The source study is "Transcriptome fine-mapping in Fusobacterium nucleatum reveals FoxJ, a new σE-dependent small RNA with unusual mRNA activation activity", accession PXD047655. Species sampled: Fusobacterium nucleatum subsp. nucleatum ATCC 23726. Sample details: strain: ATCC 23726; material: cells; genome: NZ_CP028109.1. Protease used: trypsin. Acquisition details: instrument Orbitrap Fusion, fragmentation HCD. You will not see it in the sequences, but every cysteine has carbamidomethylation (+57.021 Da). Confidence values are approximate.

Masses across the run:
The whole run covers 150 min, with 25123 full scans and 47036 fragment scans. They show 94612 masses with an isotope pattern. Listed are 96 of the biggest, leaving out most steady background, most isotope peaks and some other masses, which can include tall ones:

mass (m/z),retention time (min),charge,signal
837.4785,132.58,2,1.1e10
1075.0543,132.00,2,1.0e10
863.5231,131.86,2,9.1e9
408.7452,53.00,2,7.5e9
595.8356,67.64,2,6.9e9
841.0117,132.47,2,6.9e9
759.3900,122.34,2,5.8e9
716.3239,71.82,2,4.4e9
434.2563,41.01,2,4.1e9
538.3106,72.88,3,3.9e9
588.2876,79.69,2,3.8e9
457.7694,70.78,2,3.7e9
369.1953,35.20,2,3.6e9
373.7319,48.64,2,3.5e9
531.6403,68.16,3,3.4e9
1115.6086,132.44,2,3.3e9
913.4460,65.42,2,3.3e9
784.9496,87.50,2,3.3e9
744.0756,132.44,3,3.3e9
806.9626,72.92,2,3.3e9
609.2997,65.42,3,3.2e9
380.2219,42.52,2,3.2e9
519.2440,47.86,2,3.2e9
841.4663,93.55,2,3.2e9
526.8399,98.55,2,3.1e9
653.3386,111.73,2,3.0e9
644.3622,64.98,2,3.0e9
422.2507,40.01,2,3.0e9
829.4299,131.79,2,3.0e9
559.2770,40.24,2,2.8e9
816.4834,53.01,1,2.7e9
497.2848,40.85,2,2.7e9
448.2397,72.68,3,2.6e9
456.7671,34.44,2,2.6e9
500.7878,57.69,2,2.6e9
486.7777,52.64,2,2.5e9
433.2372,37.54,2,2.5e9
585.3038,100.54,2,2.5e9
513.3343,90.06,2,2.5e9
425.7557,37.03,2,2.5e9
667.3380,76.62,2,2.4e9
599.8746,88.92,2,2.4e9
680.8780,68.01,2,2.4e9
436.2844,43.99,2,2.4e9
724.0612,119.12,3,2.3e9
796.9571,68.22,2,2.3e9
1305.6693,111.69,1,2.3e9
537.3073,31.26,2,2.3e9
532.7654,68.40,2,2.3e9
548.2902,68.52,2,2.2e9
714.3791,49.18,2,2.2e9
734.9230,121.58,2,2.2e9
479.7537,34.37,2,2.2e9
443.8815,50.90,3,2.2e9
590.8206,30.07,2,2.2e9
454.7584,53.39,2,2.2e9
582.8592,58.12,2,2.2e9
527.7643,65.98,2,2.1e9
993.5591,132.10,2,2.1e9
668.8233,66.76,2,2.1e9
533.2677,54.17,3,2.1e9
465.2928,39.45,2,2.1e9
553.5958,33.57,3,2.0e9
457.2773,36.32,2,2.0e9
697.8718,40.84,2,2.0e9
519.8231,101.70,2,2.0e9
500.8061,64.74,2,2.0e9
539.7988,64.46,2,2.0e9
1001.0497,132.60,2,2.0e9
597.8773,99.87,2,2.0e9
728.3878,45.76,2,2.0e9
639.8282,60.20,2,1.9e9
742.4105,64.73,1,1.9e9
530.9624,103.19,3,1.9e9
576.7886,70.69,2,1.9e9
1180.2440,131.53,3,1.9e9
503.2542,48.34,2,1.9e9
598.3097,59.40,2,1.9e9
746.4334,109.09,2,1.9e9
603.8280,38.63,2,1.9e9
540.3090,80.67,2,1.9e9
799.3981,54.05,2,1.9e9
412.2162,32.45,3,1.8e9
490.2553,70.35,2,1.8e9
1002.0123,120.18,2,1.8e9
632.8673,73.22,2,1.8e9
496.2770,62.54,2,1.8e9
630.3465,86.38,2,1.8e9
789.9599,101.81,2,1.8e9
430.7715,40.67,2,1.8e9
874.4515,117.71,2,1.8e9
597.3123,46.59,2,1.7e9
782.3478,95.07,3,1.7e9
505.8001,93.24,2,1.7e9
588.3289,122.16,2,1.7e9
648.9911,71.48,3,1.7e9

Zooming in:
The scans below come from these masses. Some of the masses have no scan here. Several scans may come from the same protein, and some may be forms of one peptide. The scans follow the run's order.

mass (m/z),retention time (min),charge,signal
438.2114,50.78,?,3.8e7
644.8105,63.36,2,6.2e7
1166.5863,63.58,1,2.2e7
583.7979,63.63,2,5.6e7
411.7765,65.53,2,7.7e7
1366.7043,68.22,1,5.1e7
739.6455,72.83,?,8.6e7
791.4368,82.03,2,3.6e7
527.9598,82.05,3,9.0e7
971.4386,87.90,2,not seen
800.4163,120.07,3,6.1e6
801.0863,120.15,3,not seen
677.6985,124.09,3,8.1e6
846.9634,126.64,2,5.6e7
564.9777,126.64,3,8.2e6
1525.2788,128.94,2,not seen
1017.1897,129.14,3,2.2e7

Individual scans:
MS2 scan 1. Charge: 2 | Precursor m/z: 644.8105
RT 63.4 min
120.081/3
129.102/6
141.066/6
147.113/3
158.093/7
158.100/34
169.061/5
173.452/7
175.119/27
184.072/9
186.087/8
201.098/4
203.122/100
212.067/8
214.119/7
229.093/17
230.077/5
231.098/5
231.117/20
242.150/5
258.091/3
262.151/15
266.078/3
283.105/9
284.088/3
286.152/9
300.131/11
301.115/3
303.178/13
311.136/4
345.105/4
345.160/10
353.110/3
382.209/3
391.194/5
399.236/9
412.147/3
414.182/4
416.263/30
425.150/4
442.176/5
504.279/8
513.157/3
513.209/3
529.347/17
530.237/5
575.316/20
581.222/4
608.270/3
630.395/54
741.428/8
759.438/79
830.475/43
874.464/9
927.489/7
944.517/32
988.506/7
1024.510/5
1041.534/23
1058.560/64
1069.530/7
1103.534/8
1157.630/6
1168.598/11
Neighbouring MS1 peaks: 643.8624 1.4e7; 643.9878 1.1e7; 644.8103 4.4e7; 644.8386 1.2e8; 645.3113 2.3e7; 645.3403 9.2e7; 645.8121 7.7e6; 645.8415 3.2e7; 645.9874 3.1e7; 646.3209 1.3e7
Peak labels: 175.119 y1 +R, 262.151 y2 +S, 391.194 y3 +E, 504.279 y4 +L, 575.316 y5 +A, 759.438 y7 +LA, 874.464 y8 +D, 988.506 y9 +N, 1103.534 y10 +D, 186.087 b2 +AN, 301.115 b3 +D, 741.428 y7-H2O, 169.061 b2-NH3, 283.105 b3-H2O, 284.088 b3-NH3, 513.157 b5-NH3, 158.093 a2, 345.105 internal-DND
First choice: ANDNDLAALESR [almost certain, 99%]
From: Transcription termination factor Rho (rho, Q8RG42)
Apparently also in the isolation window: MVNNAETILQR, 2+, precursor 644.84. Ions: 231.117 b2, 303.178 y2, 345.160 b3, 416.263 y3, 529.347 y4, 530.237 b5, 630.395 y5, 830.475 y7, 944.517 y8, 1058.560 y9, 1157.630 y10

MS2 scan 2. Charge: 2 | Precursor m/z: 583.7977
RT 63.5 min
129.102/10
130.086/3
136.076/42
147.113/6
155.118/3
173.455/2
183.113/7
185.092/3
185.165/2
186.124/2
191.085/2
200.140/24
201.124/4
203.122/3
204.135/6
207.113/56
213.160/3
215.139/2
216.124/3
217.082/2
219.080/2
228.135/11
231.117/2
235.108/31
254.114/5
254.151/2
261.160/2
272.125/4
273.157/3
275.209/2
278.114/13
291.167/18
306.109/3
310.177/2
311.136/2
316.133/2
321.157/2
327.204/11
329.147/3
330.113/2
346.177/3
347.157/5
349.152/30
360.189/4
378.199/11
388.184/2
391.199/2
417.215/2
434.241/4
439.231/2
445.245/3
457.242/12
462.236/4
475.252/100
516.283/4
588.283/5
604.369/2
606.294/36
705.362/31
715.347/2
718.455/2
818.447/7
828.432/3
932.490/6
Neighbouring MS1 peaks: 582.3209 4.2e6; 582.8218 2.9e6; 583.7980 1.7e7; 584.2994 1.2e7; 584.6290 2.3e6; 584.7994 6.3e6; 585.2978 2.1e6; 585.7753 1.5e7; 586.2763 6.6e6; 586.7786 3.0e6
Peak labels: 147.113 y1 +K, 204.135 y2 +G, 291.167 y3 +S, 378.199 y4 +S, 475.252 y5 +P, 606.294 y6 +M, 705.362 y7 +V, 818.447 y8 +I, 932.490 y9 +N, 235.108 b2 +AY, 349.152 b3 +N, 462.236 b4 +I, 129.102 y1-H2O, 130.086 y1-NH3, 186.124 y2-H2O, 273.157 y3-H2O, 360.189 y4-H2O, 457.242 y5-H2O, 588.283 y6-H2O, 207.113 a2, 321.157 a3, 434.241 a4, 185.092 internal-PS, 185.165 internal-IV-CO, 200.140 internal-NI-CO, 203.122 internal-VM-CO, 213.160 internal-IV, 228.135 internal-NI, 231.117 internal-VM, 254.114 internal-PSS-H2O, 272.125 internal-PSS, 278.114 internal-YN, 316.133 internal-MPS, 327.204 internal-NIV, 329.147 internal-PSSG, 391.199 internal-YNI, 136.076 imm Y
First choice: AYNIVMPSSGK [almost certain, 99%]
From: Transcription termination factor Rho (rho, Q8RG42)

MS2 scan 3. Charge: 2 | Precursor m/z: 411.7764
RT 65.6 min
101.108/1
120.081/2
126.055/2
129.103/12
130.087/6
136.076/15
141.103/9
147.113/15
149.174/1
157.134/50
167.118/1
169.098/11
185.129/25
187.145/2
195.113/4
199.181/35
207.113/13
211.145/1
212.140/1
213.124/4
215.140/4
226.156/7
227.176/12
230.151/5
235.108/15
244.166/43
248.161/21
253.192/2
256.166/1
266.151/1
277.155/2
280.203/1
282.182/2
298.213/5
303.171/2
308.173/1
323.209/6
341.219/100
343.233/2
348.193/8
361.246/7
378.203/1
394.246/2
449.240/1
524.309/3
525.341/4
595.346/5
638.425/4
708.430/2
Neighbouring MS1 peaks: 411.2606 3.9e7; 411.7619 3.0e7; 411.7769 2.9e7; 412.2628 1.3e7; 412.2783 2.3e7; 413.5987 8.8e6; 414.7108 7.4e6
Peak labels: 147.113 y1 +K, 244.166 y2 +P, 341.219 y3 +P, 525.341 y5 +IA, 638.425 y6 +I, 185.129 b2 +AL, 298.213 b3 +I, 129.103 y1-H2O, 130.087 y1-NH3, 226.156 y2-H2O, 323.209 y3-H2O, 394.246 y4-H2O, 167.118 b2-H2O, 280.203 b3-H2O, 157.134 a2, 141.103 internal-AP-CO, 169.098 internal-AP, 195.113 internal-PP, 266.151 internal-APP, 282.182 internal-IAP, 101.108 imm K
First choice: ALIIAPPK [highly likely, 95%]
From: Transcription termination factor Rho (rho, Q8RG42)
Apparently also in the isolation window: LLAYLTK, 2+, precursor 411.26. Ions: 227.176 b2, 248.161 y2, 361.246 y3, 524.309 y4, 595.346 y5, 708.430 y6

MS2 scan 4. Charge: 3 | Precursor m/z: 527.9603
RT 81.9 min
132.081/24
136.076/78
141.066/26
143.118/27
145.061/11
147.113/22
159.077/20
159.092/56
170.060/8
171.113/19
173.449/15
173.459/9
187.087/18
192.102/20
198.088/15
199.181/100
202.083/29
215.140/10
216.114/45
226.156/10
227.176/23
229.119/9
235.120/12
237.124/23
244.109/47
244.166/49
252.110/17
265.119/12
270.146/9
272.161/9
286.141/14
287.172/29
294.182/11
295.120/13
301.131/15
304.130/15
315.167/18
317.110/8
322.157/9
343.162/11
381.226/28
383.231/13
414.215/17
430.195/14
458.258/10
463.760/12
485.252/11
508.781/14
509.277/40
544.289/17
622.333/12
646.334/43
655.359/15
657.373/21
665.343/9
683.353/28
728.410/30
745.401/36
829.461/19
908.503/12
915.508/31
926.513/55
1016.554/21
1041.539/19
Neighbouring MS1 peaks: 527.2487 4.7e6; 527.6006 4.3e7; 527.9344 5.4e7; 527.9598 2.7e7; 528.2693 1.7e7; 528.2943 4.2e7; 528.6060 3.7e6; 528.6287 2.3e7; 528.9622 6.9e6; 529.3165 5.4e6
Peak labels: 147.113 y1 +K, 244.166 y2 +P, 381.226 y3 +H, 544.289 y4 +Y, 657.373 y5 +L, 728.410 y6 +A, 829.461 y7 +T, 926.513 y8 +P, 463.760 y8++, 1041.539 y9 +D, 227.176 b2 +LL, 226.156 y2-H2O, 908.503 y8-H2O, 199.181 a2, 202.083 internal-SGG, 270.146 internal-PTA, 286.141 internal-GID, 315.167 internal-LSGG, 343.162 internal-GGID, 383.231 internal-PTAL, 414.215 internal-LYH, 485.252 internal-ALYH, 683.353 internal-PTALYH, 136.076 imm Y
First choice: LLSGGIDPTALYHPK [almost certain, 99%]
From: Transcription termination factor Rho (rho, Q8RG42)
Apparently also in the isolation window: GTGWYTGIVHNTFK, 3+, precursor 527.60. Ions: 159.077 b2, 294.182 y2, 509.277 y4, 646.334 y5, 745.401 y6, 915.508 y8, 1016.554 y9

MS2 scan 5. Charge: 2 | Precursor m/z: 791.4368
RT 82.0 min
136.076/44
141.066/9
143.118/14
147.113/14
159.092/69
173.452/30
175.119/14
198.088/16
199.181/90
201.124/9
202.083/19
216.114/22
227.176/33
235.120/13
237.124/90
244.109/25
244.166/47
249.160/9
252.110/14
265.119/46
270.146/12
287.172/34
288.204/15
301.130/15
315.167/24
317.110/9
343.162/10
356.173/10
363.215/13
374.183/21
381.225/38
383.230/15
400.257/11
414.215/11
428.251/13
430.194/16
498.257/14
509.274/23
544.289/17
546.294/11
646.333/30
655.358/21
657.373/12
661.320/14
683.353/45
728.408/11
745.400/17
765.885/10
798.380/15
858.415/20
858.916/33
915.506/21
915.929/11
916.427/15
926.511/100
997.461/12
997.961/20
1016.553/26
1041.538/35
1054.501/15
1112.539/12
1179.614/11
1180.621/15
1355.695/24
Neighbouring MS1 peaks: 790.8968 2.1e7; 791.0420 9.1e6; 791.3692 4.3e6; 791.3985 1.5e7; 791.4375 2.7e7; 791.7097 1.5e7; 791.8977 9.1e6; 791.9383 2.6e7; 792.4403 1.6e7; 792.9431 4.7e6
The same neutral mass as scan 4, in a different charge state and at about the same time. The peaks in common include that scan's y1, y2, y3, y4, y5, y6, y8 and y9.
Peak labels: 147.113 y1 +K, 244.166 y2 +P, 381.225 y3 +H, 544.289 y4 +Y, 657.373 y5 +L, 728.408 y6 +A, 926.511 y8 +PT, 1041.538 y9 +D, 1355.695 y13, 227.176 b2 +LL, 428.251 b5 +SGG, 363.215 y3-H2O, 199.181 a2, 400.257 a5, 202.083 internal-SGG, 270.146 internal-PTA, 315.167 internal-LSGG, 343.162 internal-GGID, 383.230 internal-PTAL, 414.215 internal-LYH, 546.294 internal-PTALY, 683.353 internal-PTALYH, 136.076 imm Y
First choice: LLSGGIDPTALYHPK [almost certain, 99%]
From: Transcription termination factor Rho (rho, Q8RG42)
Apparently also in the isolation window: GTGWYTGIVHNTFK, 2+, precursor 790.90. Ions: 509.274 y4, 646.333 y5, 745.400 y6, 915.506 y8, 1016.553 y9, 1179.614 y10

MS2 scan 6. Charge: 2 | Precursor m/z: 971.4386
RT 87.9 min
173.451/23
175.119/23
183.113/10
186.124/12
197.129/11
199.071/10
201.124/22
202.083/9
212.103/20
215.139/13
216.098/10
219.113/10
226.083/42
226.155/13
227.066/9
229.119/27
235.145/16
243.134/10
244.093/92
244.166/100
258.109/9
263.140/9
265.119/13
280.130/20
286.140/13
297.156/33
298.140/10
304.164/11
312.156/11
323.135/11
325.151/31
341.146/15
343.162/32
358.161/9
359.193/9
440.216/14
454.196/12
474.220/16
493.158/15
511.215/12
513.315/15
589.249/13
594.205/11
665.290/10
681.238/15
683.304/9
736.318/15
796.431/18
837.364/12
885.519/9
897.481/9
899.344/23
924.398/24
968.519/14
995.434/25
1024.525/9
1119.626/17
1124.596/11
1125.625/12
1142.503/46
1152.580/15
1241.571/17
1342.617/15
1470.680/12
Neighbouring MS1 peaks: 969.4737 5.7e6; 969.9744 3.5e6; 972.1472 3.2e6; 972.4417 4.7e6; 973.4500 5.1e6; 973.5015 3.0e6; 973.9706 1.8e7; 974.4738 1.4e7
Peak labels: 244.166 y2 +PK, 359.193 y3 +D, 474.220 y4 +D, 589.249 y5 +D, 736.318 y6 +F, 837.364 y7 +T, 924.398 y8 +S, 995.434 y9 +A, 1142.503 y10 +F, 1241.571 y11 +V, 1342.617 y12 +T, 1470.680 y14 +GA, 244.093 b2 +EN, 343.162 b3 +V, 226.155 y2-H2O, 226.083 b2-H2O, 227.066 b2-NH3, 325.151 b3-H2O, 454.196 b4-H2O, 511.215 b5-H2O, 683.304 b7-H2O, 216.098 a2, 183.113 internal-TV-H2O, 201.124 internal-TV, 219.113 internal-FA, 229.119 internal-VE, 258.109 internal-EGA, 286.140 internal-VEG, 493.158 internal-FDDD
First choice: ENVEGATVFASTFDDDPK [almost certain, 99%]
From: Transcription termination factor Rho (rho, Q8RG42)

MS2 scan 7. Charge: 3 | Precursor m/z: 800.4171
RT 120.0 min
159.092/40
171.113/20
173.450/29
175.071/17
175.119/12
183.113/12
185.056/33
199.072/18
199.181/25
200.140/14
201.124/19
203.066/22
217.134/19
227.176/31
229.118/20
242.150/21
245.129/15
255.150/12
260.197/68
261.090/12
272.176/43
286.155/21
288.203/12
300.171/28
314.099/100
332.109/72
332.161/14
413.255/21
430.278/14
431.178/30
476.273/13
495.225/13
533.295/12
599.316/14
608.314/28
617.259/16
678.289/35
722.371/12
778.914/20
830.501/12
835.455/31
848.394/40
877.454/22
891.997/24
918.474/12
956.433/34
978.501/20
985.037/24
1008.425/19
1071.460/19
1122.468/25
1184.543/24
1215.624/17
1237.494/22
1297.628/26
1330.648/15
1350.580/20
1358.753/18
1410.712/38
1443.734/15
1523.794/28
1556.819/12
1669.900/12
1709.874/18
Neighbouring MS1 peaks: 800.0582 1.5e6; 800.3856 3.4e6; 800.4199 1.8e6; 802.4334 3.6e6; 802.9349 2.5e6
Peak labels: 260.197 y2 +IK, 476.273 y4 +TD, 1215.624 y10, 608.314 y10++, 1330.648 y11 +D, 1443.734 y12 +I, 722.371 y12++, 1556.819 y13 +L, 778.914 y13++, 1669.900 y14 +L, 835.455 y14++, 891.997 y15++ +I, 985.037 y16++ +W, 203.066 b2 +DS, 332.109 b3 +E, 431.178 b4 +V, 617.259 b5 +W, 599.316 y10-H2O++, 185.056 b2-H2O, 314.099 b3-H2O, 175.071 a2, 183.113 internal-VT-H2O, 199.181 internal-IL-CO, 201.124 internal-VT, 227.176 internal-IL, 229.118 internal-EV, 272.176 internal-WI-CO, 286.155 internal-VW, 300.171 internal-WI, 413.255 internal-WIL, 159.092 imm W
First choice: DSEVWILLIDERPEEVTDIK [almost certain, 99%]
From: Transcription termination factor Rho (rho, Q8RG42)

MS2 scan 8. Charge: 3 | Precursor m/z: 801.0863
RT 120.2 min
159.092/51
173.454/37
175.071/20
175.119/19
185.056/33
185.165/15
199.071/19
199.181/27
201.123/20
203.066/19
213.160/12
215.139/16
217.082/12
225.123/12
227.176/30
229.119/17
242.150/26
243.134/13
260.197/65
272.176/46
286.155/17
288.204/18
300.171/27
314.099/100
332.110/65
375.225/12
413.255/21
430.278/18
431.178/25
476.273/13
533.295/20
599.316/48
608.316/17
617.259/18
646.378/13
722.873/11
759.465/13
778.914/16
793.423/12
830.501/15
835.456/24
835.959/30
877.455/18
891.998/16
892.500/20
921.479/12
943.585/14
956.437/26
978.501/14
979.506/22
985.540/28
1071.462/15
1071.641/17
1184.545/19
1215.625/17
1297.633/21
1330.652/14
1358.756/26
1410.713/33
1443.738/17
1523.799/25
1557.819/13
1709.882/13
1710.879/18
Peak labels: 260.197 y2 +IK, 375.225 y3 +D, 476.273 y4 +T, 1215.625 y10, 608.316 y10++, 1330.652 y11 +D, 1443.738 y12 +I, 778.914 y13++ +L, 835.456 y14++ +L, 891.998 y15++ +I, 203.066 b2 +DS, 332.110 b3 +E, 431.178 b4 +V, 617.259 b5 +W, 599.316 y10-H2O++, 185.056 b2-H2O, 314.099 b3-H2O, 175.071 a2, 413.255 internal-WIL, 159.092 imm W, 835.959 y14++ 13C, 892.500 y15++ 13C
First choice: DSEVWILLIDERPEEVTDIK picked at isotope +2 [almost certain, 99%]
From: Transcription termination factor Rho (rho, Q8RG42)

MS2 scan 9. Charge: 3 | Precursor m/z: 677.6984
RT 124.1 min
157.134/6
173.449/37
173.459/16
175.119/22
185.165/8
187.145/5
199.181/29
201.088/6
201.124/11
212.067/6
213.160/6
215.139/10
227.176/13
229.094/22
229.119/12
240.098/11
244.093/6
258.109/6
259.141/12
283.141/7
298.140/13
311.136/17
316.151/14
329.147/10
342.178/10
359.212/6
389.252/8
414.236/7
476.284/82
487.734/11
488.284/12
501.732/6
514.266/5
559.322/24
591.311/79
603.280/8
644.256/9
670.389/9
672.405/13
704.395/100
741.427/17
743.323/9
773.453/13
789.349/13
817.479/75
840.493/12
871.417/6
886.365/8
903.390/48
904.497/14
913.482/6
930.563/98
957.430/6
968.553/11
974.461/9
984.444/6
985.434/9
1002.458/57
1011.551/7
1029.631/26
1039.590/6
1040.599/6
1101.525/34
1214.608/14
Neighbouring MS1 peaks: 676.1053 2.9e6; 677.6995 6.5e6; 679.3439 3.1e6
Peak labels: 175.119 y1 +R, 389.252 y3 +LT, 476.284 y4 +S, 591.311 y5 +D, 704.395 y6 +L, 817.479 y7 +L, 930.563 y8 +I, 1029.631 y9 +V, 359.212 b3 +MKV, 603.280 b5 +ED, 789.349 b7 +GE, 903.390 b8 +N, 1002.458 b9 +V, 501.732 b9++, 1101.525 b10 +V, 1214.608 b11 +I, 259.141 y2-NH3, 886.365 b8-NH3, 984.444 b9-H2O, 985.434 b9-NH3, 974.461 a9, 185.165 internal-VI-CO, 187.145 internal-LT-CO, 199.181 internal-IL-CO, 201.124 internal-SL, 213.160 internal-VI, 215.139 internal-LT, 227.176 internal-IL, 229.119 internal-VE, 244.093 internal-EN, 298.140 internal-LDS-H2O, 316.151 internal-LDS
First choice: MKVEDGENVVILLDSLTR [almost certain, 99%]
From: Transcription termination factor Rho (rho, Q8RG42)

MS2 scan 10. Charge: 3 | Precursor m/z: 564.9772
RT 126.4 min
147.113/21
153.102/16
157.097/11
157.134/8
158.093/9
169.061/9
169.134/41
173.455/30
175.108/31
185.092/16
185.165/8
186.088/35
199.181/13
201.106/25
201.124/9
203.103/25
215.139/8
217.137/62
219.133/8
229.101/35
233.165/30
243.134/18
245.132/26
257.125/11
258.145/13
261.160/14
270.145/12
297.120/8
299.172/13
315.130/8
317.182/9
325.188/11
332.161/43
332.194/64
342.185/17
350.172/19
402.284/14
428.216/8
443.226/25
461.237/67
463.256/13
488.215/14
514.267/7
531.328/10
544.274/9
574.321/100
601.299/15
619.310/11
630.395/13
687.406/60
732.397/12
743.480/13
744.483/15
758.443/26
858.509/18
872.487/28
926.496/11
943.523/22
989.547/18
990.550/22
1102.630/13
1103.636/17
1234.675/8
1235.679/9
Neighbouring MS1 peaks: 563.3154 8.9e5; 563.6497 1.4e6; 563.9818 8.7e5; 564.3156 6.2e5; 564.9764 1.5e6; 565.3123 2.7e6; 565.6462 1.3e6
Peak labels: 147.113 y1 +K, 332.194 y3 +GQ, 461.237 y4 +E, 574.321 y5 +I, 687.406 y6 +L, 758.443 y7 +A, 872.487 y8 +N, 943.523 y9 +A, 203.103 b2 +TT, 350.172 b3 +F, 463.256 b4 +I, 258.145 y2-NH3, 443.226 y4-H2O, 926.496 y9-NH3, 185.092 b2-H2O, 332.161 b3-H2O, 619.310 b6-H2O, 732.397 b7-H2O, 175.108 a2, 158.093 internal-AN-CO, 186.088 internal-AN, 201.124 internal-IS, 215.139 internal-IE-CO, 233.165 internal-FI-CO, 243.134 internal-IE, 257.125 internal-ANA, 261.160 internal-FI, 297.120 internal-EGQ-H2O, 299.172 internal-IAN, 315.130 internal-EGQ, 428.216 internal-IEGQ
First choice: TTFISSIANALIEGQK [almost certain, 99%]
From: Transcription termination factor Rho (rho, Q8RG42)

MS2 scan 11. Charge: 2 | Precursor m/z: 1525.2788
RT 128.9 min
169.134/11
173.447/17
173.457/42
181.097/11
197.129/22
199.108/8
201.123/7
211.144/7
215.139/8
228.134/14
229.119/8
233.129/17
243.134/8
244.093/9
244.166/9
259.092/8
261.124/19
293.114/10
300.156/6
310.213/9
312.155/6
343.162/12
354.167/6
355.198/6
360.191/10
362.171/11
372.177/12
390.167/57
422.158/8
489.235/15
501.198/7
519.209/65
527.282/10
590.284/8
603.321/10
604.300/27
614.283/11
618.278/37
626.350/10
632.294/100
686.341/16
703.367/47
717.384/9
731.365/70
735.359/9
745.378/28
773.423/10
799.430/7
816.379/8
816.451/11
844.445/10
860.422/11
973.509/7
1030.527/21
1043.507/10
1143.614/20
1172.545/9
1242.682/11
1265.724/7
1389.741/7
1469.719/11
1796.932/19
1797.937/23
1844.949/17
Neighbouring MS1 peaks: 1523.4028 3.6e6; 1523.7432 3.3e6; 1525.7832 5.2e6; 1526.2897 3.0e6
Peak labels: 603.321 y6, 860.422 y8 +EQ, 973.509 y9 +I, 1030.527 y10 +G, 1143.614 y11 +L, 1242.682 y12 +V, 1389.741 y13 +F, 1844.949 y17, 197.129 b2 +VP, 360.191 b3 +Y, 489.235 b4 +E, 618.278 b5 +E, 731.365 b6 +L, 844.445 b7 +I, 169.134 a2, 590.284 a5, 703.367 a6, 816.451 a7, 300.156 internal-GIE, 354.167 internal-EEL-H2O, 362.171 internal-PTY, 372.177 internal-EEL, 390.167 internal-PYE, 422.158 internal-YEE, 519.209 internal-PYEE, 632.294 internal-PYEEL, 745.378 internal-PYEELI
First choice: VPYEELIPTYPTEQFVLGIEQGNISGR [almost certain, 99%]
From: Transcription termination factor Rho (rho, Q8RG42)

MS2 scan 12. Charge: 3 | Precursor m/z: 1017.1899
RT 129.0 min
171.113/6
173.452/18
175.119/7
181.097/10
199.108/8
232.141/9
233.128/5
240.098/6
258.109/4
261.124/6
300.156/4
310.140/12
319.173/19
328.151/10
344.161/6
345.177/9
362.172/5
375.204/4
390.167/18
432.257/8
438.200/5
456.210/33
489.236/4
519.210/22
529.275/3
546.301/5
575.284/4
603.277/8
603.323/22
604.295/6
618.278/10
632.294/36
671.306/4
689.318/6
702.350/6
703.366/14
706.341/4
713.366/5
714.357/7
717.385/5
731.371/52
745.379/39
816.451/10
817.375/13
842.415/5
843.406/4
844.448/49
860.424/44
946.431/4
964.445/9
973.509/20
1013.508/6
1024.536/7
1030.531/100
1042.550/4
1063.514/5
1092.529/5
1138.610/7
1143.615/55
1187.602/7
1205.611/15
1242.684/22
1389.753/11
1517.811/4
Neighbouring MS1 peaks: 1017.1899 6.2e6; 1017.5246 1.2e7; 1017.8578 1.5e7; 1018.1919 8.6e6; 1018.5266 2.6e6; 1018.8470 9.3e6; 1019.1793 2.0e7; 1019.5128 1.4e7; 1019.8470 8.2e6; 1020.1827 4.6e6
The same neutral mass as scan 11, at another charge and at about the same time. The peaks in common include scan 11's b7, y6, y8, y9, y10, y11, y12 and y13.
Peak labels: 175.119 y1 +R, 232.141 y2 +G, 319.173 y3 +S, 432.257 y4 +I, 546.301 y5 +N, 603.323 y6 +G, 860.424 y8 +EQ, 973.509 y9 +I, 1030.531 y10 +G, 1143.615 y11 +L, 1242.684 y12 +V, 1389.753 y13 +F, 1517.811 y14 +Q, 489.236 b4, 618.278 b5 +E, 844.448 b7 +LI, 1042.550 b9 +PT, 1205.611 b10 +Y, 529.275 y5-NH3, 713.366 y7-H2O, 714.357 y7-NH3, 842.415 y8-H2O, 843.406 y8-NH3, 1013.508 y10-NH3, 1024.536 b9-H2O, 1187.602 b10-H2O, 816.451 a7, 171.113 internal-LG, 181.097 internal-PT-H2O, 199.108 internal-PT, 233.128 internal-PY-CO, 240.098 internal-EQ-H2O, 258.109 internal-EQ, 261.124 internal-PY, 300.156 internal-GIE, 310.140 internal-PTE-H2O, 328.151 internal-PTE, 344.161 internal-PTY-H2O, 362.172 internal-PTY, 375.204 internal-QFV, 390.167 internal-PYE, 456.210 internal-PTEQ, 519.210 internal-PYEE, 603.277 internal-PTEQF, 632.294 internal-PYEEL, 689.318 internal-PTYPTE, 702.350 internal-PTEQFV, 745.379 internal-PYEELI
First choice: VPYEELIPTYPTEQFVLGIEQGNISGR [almost certain, 99%]
From: Transcription termination factor Rho (rho, Q8RG42)

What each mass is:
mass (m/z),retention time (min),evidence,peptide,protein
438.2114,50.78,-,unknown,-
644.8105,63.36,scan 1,ANDNDLAALESR,rho
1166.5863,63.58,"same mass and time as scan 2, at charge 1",AYNIVMPSSGK,rho
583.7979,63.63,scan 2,AYNIVMPSSGK,rho
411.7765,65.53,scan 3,ALIIAPPK,rho
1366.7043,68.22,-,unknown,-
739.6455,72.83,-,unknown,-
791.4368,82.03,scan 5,LLSGGIDPTALYHPK,rho
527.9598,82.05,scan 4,LLSGGIDPTALYHPK,rho
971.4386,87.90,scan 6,ENVEGATVFASTFDDDPK,rho
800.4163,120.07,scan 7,DSEVWILLIDERPEEVTDIK,rho
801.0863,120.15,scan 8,DSEVWILLIDERPEEVTDIK picked at isotope +2,rho
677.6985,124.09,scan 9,MKVEDGENVVILLDSLTR,rho
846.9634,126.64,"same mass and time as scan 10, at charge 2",TTFISSIANALIEGQK,rho
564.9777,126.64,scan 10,TTFISSIANALIEGQK,rho
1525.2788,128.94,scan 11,VPYEELIPTYPTEQFVLGIEQGNISGR,rho
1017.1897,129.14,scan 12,VPYEELIPTYPTEQFVLGIEQGNISGR,rho

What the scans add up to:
- Scans 1, 2, 3, 4, 5, 6, 7, 8, 9, 10, 11 and 12: 9 peptides of Transcription termination factor Rho (rho, Q8RG42). These scans cover residues 111-149, 163-170, 174-227, 242-259 and 263-288 of its 413 residues.